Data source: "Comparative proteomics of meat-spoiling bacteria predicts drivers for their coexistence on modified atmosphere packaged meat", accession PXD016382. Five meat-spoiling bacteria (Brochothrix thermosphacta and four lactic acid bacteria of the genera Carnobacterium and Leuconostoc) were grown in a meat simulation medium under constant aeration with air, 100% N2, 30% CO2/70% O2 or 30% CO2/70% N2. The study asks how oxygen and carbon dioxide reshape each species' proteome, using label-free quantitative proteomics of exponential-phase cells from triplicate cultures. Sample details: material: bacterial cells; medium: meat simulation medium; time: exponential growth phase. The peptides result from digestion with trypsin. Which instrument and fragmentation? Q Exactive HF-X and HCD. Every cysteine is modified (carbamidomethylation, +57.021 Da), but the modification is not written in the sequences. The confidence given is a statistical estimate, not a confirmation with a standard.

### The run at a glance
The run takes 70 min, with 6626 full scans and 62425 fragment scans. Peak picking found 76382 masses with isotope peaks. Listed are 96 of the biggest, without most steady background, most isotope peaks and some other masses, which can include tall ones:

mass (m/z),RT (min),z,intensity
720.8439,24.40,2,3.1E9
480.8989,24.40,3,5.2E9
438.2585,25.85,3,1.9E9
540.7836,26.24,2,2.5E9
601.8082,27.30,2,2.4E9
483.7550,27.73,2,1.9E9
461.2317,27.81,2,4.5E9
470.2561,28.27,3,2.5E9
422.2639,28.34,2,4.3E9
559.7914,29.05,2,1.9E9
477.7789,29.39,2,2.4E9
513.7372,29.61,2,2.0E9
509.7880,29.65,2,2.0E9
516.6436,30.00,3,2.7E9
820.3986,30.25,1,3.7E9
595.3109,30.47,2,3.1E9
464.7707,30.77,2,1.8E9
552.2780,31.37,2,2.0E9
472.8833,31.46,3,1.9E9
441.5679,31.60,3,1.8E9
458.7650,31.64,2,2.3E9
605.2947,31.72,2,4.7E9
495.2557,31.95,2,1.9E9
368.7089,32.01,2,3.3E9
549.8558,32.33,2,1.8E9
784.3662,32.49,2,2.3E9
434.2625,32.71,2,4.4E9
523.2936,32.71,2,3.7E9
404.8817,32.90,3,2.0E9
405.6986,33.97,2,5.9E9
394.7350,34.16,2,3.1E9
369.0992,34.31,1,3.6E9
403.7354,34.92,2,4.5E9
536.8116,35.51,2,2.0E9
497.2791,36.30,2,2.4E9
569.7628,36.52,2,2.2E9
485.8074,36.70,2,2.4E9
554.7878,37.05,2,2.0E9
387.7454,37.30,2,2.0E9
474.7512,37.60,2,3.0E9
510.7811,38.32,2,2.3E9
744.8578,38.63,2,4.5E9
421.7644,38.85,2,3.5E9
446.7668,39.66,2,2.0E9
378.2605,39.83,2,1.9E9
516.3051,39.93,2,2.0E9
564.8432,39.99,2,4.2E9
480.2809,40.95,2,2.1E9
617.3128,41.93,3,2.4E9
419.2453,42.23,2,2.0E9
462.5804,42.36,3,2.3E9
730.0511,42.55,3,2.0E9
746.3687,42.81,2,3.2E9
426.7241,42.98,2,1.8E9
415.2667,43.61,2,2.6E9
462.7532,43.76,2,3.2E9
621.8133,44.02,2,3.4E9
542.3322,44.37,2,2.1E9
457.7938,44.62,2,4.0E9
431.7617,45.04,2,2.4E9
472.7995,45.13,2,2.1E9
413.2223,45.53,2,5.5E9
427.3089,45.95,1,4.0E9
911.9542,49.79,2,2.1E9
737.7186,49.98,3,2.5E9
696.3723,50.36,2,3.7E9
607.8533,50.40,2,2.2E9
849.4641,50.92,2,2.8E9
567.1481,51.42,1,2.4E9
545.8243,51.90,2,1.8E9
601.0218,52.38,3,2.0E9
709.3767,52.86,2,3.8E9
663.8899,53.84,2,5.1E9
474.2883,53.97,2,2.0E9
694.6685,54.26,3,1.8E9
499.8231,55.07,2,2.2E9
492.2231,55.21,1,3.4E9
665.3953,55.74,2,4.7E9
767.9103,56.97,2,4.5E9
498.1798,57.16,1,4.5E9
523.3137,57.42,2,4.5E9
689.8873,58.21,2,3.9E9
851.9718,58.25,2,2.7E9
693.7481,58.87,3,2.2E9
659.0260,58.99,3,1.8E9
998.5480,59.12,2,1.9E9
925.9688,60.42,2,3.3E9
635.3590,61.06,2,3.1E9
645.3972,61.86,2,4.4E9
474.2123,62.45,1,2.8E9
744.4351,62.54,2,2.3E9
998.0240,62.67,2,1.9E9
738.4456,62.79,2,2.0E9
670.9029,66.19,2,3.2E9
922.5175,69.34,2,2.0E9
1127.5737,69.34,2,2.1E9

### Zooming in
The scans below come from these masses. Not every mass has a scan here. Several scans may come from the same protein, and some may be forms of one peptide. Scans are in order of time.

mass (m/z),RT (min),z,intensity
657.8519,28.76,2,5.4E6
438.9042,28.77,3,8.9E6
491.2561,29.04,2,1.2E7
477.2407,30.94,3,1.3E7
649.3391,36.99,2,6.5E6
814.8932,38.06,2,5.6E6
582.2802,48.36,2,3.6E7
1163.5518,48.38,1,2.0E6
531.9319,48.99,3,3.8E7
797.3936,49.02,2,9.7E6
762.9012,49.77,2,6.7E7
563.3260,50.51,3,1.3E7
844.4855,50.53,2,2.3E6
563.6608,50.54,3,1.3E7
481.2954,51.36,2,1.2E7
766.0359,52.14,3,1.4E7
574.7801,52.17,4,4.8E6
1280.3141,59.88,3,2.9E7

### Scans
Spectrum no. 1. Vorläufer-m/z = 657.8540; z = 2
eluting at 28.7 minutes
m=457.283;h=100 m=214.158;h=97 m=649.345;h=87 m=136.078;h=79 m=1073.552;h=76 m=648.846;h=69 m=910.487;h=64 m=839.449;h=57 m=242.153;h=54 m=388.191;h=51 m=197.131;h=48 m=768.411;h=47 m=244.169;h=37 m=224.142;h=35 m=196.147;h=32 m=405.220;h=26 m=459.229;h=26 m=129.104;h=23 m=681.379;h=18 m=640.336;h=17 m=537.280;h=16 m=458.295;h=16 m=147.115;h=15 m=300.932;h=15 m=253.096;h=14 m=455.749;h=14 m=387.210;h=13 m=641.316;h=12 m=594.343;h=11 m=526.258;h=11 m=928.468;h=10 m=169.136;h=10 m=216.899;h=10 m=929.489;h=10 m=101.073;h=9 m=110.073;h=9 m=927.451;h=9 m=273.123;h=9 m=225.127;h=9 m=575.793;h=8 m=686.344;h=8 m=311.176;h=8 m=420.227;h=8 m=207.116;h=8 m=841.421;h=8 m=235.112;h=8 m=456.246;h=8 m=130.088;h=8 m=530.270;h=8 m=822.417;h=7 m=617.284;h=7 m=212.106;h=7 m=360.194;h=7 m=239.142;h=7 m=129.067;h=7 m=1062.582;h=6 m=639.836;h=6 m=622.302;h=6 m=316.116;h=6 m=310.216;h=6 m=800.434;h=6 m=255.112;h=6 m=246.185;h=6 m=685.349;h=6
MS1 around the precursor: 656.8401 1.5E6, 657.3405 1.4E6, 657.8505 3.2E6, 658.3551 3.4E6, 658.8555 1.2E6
Candidates, best first:
#1 QLYAASSHPNVK (prob. 99%)
Interpreted peaks: 457.283 y4, 214.158 a2, 649.345 parent-NH3^2, 136.078 imm. Y, 1073.552 y10, 648.846 parent-H2O^2, 910.487 y9, 839.449 y8, 242.153 b2, 388.191 b3-NH3, 768.411 y7, 224.142 b2-H2O, 405.220 b3, 459.229 b4-NH3, 129.104 y1-H2O, 681.379 y6, 537.280 y10^2, 147.115 y1, 455.749 y9^2, 387.210 b3-H2O, 594.343 y5, 526.258 b10-H2O^2, 101.073 a1, 110.073 imm. H, 225.127 b2-NH3, 575.793 b11-H2O^2, 311.176 internal PNV, 420.227 y8^2, 207.116 internal YA-CO, 235.112 internal YA, 130.088 y1-NH3, 530.270 b5-NH3, 822.417 y8-NH3, 212.106 internal PN, 246.185 y2

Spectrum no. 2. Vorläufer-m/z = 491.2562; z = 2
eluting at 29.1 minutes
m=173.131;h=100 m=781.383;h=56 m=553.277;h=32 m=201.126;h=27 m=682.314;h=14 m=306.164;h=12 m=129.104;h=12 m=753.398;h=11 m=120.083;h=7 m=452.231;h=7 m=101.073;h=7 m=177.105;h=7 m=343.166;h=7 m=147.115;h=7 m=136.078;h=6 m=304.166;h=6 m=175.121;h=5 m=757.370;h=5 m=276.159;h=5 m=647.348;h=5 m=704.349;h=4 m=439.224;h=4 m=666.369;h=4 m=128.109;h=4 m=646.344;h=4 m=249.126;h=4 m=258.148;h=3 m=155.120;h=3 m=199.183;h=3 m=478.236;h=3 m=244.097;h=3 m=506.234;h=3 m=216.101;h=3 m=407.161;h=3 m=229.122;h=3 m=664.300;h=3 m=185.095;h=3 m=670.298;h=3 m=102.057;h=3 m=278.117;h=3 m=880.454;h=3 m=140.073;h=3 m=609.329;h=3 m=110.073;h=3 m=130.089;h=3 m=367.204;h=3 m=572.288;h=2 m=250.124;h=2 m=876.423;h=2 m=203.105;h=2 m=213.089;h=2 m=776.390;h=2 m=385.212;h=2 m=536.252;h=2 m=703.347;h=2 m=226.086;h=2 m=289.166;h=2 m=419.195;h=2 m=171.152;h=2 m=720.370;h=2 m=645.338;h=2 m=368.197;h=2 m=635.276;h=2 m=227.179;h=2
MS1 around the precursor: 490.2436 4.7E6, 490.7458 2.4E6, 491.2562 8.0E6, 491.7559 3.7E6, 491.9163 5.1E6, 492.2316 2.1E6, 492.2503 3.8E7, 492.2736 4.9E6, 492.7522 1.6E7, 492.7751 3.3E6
Candidates, best first:
#1 TVVENYEK (prob. 99%)
Interpreted peaks: 173.131 a2, 781.383 y6, 201.126 b2, 682.314 y5, 129.104 y1-H2O, 343.166 internal VEN, 147.115 y1, 136.078 imm. Y, 276.159 y2, 439.224 y3, 258.148 y2-H2O, 244.097 internal EN, 506.234 internal VENY, 216.101 internal EN-CO, 407.161 internal ENY, 229.122 internal VE, 664.300 y5-H2O, 102.057 imm. E, 278.117 internal NY, 880.454 y7, 130.089 y1-NH3, 226.086 internal EN-H2O
Probably co-isolated: ETSITYNR (2+, m/z 492.25): 175.121 y1, 289.166 y2, 452.231 y3, 553.277 y4, 666.369 y5, 753.398 y6

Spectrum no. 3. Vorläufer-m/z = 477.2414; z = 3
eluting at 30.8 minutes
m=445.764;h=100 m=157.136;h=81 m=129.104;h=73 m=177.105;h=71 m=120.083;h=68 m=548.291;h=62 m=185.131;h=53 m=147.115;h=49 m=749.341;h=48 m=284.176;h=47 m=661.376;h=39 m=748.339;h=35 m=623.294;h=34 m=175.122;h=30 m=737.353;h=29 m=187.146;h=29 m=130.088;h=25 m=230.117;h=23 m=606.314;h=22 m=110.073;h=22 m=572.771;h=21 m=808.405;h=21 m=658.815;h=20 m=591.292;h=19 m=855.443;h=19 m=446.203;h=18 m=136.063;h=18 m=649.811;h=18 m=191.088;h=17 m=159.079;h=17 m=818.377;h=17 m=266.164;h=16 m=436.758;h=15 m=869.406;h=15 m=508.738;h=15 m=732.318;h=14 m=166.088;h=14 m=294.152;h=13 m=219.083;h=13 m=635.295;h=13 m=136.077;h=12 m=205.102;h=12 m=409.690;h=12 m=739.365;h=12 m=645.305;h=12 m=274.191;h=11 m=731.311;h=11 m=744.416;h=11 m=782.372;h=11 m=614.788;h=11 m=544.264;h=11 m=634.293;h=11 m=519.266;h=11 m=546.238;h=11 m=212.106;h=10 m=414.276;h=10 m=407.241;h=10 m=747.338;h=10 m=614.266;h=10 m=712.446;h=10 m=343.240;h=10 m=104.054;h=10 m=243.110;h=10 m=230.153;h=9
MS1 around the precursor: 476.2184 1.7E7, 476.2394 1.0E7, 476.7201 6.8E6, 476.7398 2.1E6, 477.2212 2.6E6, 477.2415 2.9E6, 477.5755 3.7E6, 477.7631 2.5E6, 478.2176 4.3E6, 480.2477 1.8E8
Candidates, best first:
#1 IATGAFSHVM[Oxidation]DHK (prob. 99%)
Interpreted peaks: 157.136 a2, 129.104 y1-H2O, 120.083 imm. F, 185.131 b2, 147.115 y1, 284.176 y2, 623.294 y11^2, 130.088 y1-NH3, 230.117 internal ATG, 110.073 imm. H, 572.771 y10^2, 658.815 y12^2, 591.292 y11-CH4SO^2, 649.811 y12-H2O^2, 266.164 y2-H2O, 869.406 y7, 508.738 y8^2, 645.305 y5, 782.372 y6, 614.788 y11-NH3^2, 544.264 y9^2, 546.238 y4, 212.106 internal ATG-H2O, 104.054 imm. M

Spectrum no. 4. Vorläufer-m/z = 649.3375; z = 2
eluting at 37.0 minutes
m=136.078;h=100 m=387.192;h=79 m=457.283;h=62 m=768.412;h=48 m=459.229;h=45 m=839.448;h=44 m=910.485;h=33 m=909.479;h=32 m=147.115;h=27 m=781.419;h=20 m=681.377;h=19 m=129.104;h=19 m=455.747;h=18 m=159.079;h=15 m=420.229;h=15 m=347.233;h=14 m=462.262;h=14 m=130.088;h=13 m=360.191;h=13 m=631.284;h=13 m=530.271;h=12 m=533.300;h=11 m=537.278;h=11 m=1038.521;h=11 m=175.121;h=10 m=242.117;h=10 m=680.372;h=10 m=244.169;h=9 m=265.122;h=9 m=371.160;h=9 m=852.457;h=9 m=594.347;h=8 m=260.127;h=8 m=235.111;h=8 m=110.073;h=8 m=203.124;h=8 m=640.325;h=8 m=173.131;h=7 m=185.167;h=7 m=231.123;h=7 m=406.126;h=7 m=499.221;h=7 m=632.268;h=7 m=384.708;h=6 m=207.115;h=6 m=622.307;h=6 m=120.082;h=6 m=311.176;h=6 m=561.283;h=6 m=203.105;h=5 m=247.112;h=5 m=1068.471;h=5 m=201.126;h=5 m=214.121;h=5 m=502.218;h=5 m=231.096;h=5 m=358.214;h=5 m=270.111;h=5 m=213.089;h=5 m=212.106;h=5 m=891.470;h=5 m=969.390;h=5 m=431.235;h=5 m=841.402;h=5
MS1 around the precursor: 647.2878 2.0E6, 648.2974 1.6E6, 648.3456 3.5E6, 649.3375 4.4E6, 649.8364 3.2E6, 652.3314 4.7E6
Against scan 1, this peptide measures about 17.03 Da lighter. Shared peaks include that scan's y5, y6, y7, y8, y8^2, y9, y9^2 and y10^2.
Candidates, best first:
#1 [Gln->pyro-Glu]-QLYAASSHPNVK (prob. 99%)
Interpreted peaks: 136.078 imm. Y, 457.283 y4, 768.412 y7, 459.229 b4, 839.448 y8, 910.485 y9, 147.115 y1, 681.377 y6, 129.104 y1-H2O, 455.747 y9^2, 420.229 y8^2, 130.088 y1-NH3, 530.271 b5, 537.278 y10^2, 594.347 y5, 235.111 internal YA, 110.073 imm. H, 384.708 y7^2, 207.115 b2-H2O, 311.176 internal PNV, 214.121 internal NV, 212.106 internal PN, 431.235 a4, 841.402 b8
Probably co-isolated: TGTEGASFAESIK (2+, m/z 649.33): 159.079 b2, 260.127 b3, 347.233 y3, 781.419 y7, 852.457 y8, 909.479 y9, 1038.521 y10

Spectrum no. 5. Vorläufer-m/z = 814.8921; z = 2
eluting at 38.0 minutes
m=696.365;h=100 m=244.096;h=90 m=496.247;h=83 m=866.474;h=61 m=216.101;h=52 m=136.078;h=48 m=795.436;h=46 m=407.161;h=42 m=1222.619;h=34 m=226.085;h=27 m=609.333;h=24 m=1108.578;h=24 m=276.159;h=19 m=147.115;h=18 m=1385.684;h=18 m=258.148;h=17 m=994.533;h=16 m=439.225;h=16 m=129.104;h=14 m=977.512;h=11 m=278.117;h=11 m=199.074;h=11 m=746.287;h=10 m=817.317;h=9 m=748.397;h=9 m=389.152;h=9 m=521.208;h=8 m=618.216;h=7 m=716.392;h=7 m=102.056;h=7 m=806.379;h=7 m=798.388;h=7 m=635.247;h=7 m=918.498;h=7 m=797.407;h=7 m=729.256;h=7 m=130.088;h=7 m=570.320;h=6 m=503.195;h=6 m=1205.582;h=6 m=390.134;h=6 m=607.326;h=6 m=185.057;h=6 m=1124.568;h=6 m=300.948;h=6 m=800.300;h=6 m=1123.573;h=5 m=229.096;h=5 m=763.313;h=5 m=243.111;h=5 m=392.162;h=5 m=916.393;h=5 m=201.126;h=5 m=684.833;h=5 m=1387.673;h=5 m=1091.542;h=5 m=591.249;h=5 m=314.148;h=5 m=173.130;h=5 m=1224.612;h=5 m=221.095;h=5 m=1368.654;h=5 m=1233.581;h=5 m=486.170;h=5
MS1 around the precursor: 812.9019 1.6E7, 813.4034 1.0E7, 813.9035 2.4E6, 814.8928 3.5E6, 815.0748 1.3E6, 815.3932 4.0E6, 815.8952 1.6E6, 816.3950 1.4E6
Candidates, best first:
#1 NEYNNQAVSIGYEK (prob. 99%)
Interpreted peaks: 696.365 y6, 244.096 b2, 496.247 y4, 866.474 y8, 216.101 a2, 136.078 imm. Y, 795.436 y7, 407.161 b3, 1222.619 y11, 226.085 b2-H2O, 609.333 y5, 1108.578 y10, 276.159 y2, 147.115 y1, 1385.684 y12, 258.148 y2-H2O, 994.533 y9, 439.225 y3, 129.104 y1-H2O, 977.512 y9-NH3, 278.117 internal YN, 746.287 b6-NH3, 817.317 b7-NH3, 389.152 b3-H2O, 521.208 b4, 102.056 imm. E, 806.379 parent-NH3^2, 635.247 b5, 130.088 y1-NH3, 503.195 b4-H2O, 390.134 b3-NH3, 229.096 internal NN, 763.313 b6, 243.111 internal NQ, 392.162 internal YNN, 916.393 b8-NH3, 201.126 internal SI, 684.833 y12-NH3^2, 1091.542 y10-NH3, 314.148 internal NQA, 173.130 internal SI-CO, 221.095 internal GY, 1368.654 y12-NH3

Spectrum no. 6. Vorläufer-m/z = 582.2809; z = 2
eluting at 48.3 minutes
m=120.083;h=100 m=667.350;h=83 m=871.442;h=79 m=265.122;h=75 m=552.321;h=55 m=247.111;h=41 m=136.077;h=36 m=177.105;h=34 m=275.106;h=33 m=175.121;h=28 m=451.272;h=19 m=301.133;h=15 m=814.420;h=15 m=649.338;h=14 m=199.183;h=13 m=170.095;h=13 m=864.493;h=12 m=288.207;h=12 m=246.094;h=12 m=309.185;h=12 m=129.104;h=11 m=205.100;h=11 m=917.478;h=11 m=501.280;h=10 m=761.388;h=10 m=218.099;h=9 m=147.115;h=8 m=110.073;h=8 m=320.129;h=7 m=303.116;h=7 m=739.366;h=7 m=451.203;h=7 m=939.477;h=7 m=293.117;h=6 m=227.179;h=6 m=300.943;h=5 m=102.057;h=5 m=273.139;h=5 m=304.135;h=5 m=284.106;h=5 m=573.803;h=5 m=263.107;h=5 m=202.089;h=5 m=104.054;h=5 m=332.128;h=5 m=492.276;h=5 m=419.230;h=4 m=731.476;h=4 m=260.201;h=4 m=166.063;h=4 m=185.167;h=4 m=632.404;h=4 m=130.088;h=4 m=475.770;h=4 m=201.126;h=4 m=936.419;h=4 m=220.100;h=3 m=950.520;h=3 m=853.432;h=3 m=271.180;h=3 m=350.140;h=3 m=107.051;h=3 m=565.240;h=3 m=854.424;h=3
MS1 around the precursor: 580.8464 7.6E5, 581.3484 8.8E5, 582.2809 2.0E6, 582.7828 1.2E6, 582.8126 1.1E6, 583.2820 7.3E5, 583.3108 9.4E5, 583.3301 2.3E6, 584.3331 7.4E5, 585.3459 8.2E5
Candidates, best first:
#1 EYGFDTYIR (prob. 99%)
Interpreted peaks: 120.083 imm. F, 667.350 y5, 871.442 y7, 265.122 a2, 552.321 y4, 136.077 imm. Y, 177.105 internal GF-CO, 275.106 b2-H2O, 175.121 y1, 451.272 y3, 814.420 y6, 649.338 y5-H2O, 288.207 y2, 205.100 internal GF, 320.129 internal GFD, 293.117 b2, 102.057 a1, 263.107 internal FD, 332.128 b3-H2O, 853.432 y7-H2O, 271.180 y2-NH3, 350.140 b3

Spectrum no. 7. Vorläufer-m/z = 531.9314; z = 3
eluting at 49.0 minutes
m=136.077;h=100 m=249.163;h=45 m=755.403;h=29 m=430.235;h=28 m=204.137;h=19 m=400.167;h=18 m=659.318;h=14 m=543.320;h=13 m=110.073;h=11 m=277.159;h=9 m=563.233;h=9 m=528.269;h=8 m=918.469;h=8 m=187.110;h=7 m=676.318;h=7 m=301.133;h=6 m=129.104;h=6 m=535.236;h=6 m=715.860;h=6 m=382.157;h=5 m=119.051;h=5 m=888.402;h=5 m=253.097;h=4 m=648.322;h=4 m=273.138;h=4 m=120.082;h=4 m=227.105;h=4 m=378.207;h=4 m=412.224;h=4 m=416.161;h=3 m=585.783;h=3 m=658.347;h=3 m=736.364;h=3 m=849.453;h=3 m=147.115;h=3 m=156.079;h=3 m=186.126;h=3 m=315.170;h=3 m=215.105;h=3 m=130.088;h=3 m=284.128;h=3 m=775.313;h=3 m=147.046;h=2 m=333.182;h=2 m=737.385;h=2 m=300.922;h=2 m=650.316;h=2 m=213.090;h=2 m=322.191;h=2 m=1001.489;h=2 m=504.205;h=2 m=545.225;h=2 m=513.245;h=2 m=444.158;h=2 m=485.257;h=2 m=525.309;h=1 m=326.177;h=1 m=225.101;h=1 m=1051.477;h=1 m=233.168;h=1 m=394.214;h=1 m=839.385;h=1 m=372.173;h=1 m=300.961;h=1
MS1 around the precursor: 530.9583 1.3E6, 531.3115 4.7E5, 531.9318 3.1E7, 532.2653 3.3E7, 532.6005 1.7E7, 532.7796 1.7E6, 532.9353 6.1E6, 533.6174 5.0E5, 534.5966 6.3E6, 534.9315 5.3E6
Candidates, best first:
#1 YLFDHYPDLPEGK (prob. 99%)
Interpreted peaks: 136.077 imm. Y, 249.163 a2, 755.403 y7, 430.235 y4, 204.137 y2, 400.167 internal FDH, 659.318 y11^2, 543.320 y5, 110.073 imm. H, 277.159 b2, 563.233 internal FDHY, 528.269 y9^2, 918.469 y8, 187.110 y2-NH3, 676.318 b5, 301.133 internal HY, 129.104 y1-H2O, 715.860 y12^2, 253.097 internal DH, 648.322 a5, 273.138 internal HY-CO, 120.082 imm. F, 227.105 internal PE, 378.207 y7^2, 412.224 y4-H2O, 416.161 internal DHY, 585.783 y10^2, 658.347 y6, 147.115 y1, 186.126 y2-H2O, 315.170 y3-H2O, 130.088 y1-NH3, 284.128 internal PEG, 333.182 y3, 737.385 y7-H2O, 650.316 y11-H2O^2, 213.090 internal PD, 525.309 y5-H2O, 326.177 internal PDL, 225.101 internal DH-CO, 839.385 b6

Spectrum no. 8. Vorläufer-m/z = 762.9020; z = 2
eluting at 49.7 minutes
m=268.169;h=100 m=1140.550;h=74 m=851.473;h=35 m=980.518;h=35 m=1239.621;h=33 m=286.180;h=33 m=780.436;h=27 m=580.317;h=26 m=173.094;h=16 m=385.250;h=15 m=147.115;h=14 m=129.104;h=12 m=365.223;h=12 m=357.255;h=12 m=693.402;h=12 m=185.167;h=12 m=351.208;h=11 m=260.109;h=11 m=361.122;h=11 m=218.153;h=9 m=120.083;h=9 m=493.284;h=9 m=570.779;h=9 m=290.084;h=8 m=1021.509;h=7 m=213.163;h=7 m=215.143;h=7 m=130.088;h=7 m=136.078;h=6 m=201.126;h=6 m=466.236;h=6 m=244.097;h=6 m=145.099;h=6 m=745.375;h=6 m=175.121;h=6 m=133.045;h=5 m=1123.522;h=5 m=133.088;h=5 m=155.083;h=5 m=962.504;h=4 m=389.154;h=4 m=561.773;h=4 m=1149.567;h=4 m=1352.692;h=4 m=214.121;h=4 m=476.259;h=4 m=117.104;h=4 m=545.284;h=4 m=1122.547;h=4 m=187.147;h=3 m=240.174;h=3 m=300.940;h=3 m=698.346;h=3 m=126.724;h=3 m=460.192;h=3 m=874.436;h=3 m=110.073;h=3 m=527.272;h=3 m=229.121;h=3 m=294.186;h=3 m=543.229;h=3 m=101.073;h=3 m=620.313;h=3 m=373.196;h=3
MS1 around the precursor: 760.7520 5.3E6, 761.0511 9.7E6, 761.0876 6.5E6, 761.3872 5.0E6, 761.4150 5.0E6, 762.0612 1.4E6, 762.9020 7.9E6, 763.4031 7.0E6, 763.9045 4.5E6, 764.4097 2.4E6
Candidates, best first:
#1 ATIVCEASLSQFAK (prob. 99%)
Interpreted peaks: 268.169 b3-H2O, 1140.550 y10, 851.473 y8, 980.518 y9, 1239.621 y11, 286.180 b3, 780.436 y7, 580.317 y5, 173.094 b2, 385.250 b4, 147.115 y1, 129.104 y1-H2O, 365.223 y3, 357.255 a4, 693.402 y6, 185.167 internal IV-CO, 260.109 internal VC, 361.122 internal CEA, 218.153 y2, 120.083 imm. F, 493.284 y4, 570.779 y10^2, 290.084 internal CE, 213.163 internal IV, 215.143 internal TI, 130.088 y1-NH3, 201.126 y2-NH3, 145.099 a2, 133.045 imm. C(cam), 1123.522 y10-NH3, 155.083 b2-H2O, 962.504 y9-H2O, 389.154 internal VCE, 561.773 y10-H2O^2, 476.259 y4-NH3, 545.284 b5, 1122.547 y10-H2O, 187.147 internal TI-CO, 460.192 internal VCEA, 527.272 b5-H2O, 101.073 imm. Q, 620.313 y11^2, 373.196 internal IVC

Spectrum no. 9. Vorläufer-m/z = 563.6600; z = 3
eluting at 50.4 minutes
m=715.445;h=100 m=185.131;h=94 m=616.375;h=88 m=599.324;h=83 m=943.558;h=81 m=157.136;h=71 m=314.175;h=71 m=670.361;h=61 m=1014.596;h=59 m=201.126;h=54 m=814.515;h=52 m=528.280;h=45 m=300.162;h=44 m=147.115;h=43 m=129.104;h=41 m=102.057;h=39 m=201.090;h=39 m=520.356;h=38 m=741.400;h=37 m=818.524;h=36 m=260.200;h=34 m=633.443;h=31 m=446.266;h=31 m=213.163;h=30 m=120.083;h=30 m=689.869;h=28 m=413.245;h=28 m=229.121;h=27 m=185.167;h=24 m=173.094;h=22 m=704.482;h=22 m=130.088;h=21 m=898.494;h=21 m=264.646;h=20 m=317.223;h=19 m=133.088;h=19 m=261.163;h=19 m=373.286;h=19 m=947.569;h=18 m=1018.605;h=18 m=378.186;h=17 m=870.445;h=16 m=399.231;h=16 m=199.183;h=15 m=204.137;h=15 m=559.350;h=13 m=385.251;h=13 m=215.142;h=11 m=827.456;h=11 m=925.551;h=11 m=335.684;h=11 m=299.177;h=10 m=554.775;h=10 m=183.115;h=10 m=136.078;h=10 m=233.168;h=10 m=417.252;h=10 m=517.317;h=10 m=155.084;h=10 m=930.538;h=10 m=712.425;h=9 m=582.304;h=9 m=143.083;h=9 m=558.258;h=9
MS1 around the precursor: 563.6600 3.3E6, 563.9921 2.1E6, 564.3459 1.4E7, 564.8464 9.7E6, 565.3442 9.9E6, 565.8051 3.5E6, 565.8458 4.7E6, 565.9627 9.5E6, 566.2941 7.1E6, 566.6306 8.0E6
Candidates, best first:
#1 KAAEQAAAENALFIIK at M+1 (prob. 99%)
Interpreted peaks: 599.324 b6, 670.361 b7, 528.280 b5, 300.162 b6^2, 147.115 y1, 129.104 y1-H2O, 102.057 imm. E, 520.356 y4, 741.400 b8, 818.524 y7, 260.200 y2, 633.443 y5, 120.083 imm. F, 704.482 y6, 130.088 y1-NH3, 264.646 b5^2, 317.223 y5^2, 373.286 y3, 947.569 y8, 1018.605 y9, 870.445 b9, 335.684 b7^2, 299.177 internal NAL, 183.115 b2-NH3, 930.538 y8-NH3

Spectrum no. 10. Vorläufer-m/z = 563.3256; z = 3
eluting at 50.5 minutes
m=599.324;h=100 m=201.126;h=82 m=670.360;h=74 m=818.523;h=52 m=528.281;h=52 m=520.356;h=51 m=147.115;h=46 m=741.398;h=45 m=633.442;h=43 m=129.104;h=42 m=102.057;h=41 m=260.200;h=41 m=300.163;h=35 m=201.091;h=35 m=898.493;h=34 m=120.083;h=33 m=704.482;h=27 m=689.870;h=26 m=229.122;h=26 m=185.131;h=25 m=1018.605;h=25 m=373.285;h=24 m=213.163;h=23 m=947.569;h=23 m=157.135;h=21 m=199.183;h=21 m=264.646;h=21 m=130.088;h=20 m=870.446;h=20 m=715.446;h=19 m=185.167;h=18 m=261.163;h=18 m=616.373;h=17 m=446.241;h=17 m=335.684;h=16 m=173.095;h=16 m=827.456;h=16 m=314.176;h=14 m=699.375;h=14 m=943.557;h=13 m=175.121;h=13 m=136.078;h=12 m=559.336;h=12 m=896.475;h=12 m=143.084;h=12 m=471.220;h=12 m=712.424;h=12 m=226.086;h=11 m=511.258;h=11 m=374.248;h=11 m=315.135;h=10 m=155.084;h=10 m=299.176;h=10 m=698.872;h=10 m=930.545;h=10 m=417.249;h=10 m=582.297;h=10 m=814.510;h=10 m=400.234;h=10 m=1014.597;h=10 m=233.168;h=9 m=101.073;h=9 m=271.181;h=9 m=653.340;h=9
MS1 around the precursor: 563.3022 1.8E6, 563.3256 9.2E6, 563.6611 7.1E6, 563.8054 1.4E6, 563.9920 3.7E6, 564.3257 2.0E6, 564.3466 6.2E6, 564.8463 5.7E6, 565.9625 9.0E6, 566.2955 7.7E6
Candidates, best first:
#1 KAAEQAAAENALFIIK (prob. 99%)
Interpreted peaks: 599.324 b6, 670.360 b7, 818.523 y7, 528.281 b5, 520.356 y4, 147.115 y1, 741.398 b8, 633.442 y5, 129.104 y1-H2O, 102.057 imm. E, 260.200 y2, 300.163 b6^2, 201.091 internal AE, 120.083 imm. F, 704.482 y6, 185.131 internal AL, 1018.605 y9, 373.285 y3, 947.569 y8, 157.135 internal AL-CO, 264.646 b5^2, 130.088 y1-NH3, 870.446 b9, 261.163 internal LF, 335.684 b7^2, 173.095 internal AE-CO, 143.084 internal AA, 511.258 b5-NH3, 374.248 internal LFI, 315.135 internal AEN, 299.176 internal NAL, 930.545 y8-NH3, 582.297 b6-NH3, 233.168 internal LF-CO, 101.073 imm. Q, 271.181 b3, 653.340 b7-NH3

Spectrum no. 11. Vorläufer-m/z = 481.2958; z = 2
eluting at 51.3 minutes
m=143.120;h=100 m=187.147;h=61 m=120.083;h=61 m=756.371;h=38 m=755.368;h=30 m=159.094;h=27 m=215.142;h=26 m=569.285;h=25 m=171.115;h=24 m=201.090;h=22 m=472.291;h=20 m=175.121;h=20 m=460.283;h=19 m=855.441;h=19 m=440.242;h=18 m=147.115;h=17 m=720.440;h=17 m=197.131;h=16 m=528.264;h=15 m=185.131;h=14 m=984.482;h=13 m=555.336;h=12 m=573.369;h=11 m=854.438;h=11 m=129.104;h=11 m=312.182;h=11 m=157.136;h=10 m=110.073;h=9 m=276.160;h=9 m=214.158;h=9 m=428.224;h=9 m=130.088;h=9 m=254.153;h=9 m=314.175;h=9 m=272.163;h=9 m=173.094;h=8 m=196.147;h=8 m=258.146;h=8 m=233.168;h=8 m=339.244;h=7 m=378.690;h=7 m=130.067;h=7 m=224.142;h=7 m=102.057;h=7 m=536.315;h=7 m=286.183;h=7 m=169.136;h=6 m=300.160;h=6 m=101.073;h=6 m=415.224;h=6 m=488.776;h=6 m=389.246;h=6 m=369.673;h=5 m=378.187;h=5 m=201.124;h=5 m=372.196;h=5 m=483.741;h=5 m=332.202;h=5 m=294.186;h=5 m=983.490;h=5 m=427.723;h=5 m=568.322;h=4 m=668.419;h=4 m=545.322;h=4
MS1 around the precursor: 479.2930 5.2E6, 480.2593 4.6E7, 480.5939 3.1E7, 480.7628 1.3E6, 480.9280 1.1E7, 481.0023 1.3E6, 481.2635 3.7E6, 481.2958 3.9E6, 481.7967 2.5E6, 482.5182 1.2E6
Candidates, best first:
#1 QLFLAIEK (prob. 99%)
Interpreted peaks: 120.083 imm. F, 472.291 parent-H2O^2, 460.283 y4, 147.115 y1, 720.440 y6, 555.336 b5-H2O, 573.369 y5, 129.104 y1-H2O, 276.160 y2, 214.158 a2, 130.088 y1-NH3, 314.175 internal AIE, 258.146 y2-H2O, 224.142 b2-H2O, 102.057 imm. E, 101.073 a1, 389.246 y3, 372.196 b3-NH3, 332.202 internal FLA, 668.419 b6-H2O
Probably co-isolated: GLTLAEVWEQHR (3+, m/z 480.26): 171.115 b2, 175.121 y1, 272.163 b3, 312.182 y2, 440.242 y3, 569.285 y4, 755.368 y5, 854.438 y6, 983.490 y7

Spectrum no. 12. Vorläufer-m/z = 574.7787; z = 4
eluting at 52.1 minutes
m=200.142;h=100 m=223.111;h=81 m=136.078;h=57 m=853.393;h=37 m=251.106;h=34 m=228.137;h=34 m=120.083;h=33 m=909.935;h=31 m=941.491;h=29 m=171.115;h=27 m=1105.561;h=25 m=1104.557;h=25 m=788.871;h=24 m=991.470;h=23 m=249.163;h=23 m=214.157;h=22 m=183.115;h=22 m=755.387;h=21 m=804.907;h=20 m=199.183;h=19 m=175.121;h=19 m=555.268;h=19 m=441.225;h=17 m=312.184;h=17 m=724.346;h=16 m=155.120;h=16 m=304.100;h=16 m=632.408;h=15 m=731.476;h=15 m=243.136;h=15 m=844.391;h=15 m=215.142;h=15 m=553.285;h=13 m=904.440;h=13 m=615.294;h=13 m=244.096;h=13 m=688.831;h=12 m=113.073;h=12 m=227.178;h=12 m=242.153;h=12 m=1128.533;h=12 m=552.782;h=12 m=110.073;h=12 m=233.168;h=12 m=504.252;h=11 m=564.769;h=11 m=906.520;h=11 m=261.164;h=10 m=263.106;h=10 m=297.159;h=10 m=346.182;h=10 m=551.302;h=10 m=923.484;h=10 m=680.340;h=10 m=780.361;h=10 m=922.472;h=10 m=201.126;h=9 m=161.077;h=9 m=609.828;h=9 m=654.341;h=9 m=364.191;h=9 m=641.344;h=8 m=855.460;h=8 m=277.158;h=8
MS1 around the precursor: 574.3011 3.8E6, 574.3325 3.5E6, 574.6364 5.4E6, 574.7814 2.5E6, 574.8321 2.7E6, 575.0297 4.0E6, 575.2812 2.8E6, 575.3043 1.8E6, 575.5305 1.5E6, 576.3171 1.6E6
Candidates, best first:
#1 NLSYLEEAFTHSSYVNEHR (prob. 99%)
Interpreted peaks: 200.142 a2, 223.111 internal SY-CO, 136.078 imm. Y, 853.393 y14^2, 251.106 internal SY, 228.137 b2, 120.083 imm. F, 909.935 y15^2, 788.871 y13^2, 991.470 y8, 249.163 internal YL-CO, 183.115 internal LS-H2O, 175.121 y1, 555.268 y4, 441.225 y3, 312.184 y2, 724.346 y12^2, 243.136 internal LE, 844.391 y14-H2O^2, 215.142 internal LE-CO, 904.440 y7, 615.294 y10^2, 244.096 internal NE, 688.831 y11^2, 1128.533 y9, 110.073 imm. H, 564.769 y9^2, 297.159 b3-H2O, 346.182 internal LSY-H2O, 780.361 y13-NH3^2, 201.126 internal LS, 654.341 y5, 364.191 internal LSY, 277.158 internal YL
Probably co-isolated: IGADFLYSVNSLHER (3+, m/z 574.30): 171.115 b2, 242.153 b3, 504.252 b5, 641.344 y5, 755.387 y6, 941.491 y8, 1104.557 y9

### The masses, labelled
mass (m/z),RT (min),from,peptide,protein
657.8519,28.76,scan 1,QLYAASSHPNVK,Nucleoid-associated protein (A0AAW9JXP6)
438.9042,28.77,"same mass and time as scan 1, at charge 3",QLYAASSHPNVK,Nucleoid-associated protein (A0AAW9JXP6)
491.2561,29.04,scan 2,TVVENYEK,Nucleoid-associated protein (A0AAW9JXP6)
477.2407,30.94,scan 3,IATGAFSHVM[Oxidation]DHK,rnc
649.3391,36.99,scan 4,[Gln->pyro-Glu]-QLYAASSHPNVK,Nucleoid-associated protein (A0AAW9JXP6)
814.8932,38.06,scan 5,NEYNNQAVSIGYEK,Nucleoid-associated protein (A0AAW9JXP6)
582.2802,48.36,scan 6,EYGFDTYIR,rnc
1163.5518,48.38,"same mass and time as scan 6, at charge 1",EYGFDTYIR,rnc
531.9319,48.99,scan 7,YLFDHYPDLPEGK,rnc
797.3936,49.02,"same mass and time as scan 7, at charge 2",YLFDHYPDLPEGK,rnc
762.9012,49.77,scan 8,ATIVCEASLSQFAK,rnc
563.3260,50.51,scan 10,KAAEQAAAENALFIIK,rnc
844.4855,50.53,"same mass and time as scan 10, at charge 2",KAAEQAAAENALFIIK,rnc
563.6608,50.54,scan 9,KAAEQAAAENALFIIK at M+1,rnc
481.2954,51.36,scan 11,QLFLAIEK,Nucleoid-associated protein (A0AAW9JXP6)
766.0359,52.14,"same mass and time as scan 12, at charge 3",NLSYLEEAFTHSSYVNEHR,rnc
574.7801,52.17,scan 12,NLSYLEEAFTHSSYVNEHR,rnc
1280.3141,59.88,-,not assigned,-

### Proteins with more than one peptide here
- Scans 1, 2, 4, 5 and 11: 4 peptides of Nucleoid-associated protein (RAK27_17020, A0AAW9JXP6). These scans cover residues 95-106, 142-155, 195-202 and 268-275 of its 341 residues.
- Scans 3, 6, 7, 8, 9, 10 and 12: 6 peptides of Ribonuclease 3 (rnc, A0AAW9KB63). These scans cover residues 19-37, 62-74, 80-102, 151-163 and 214-229 of its 231 residues.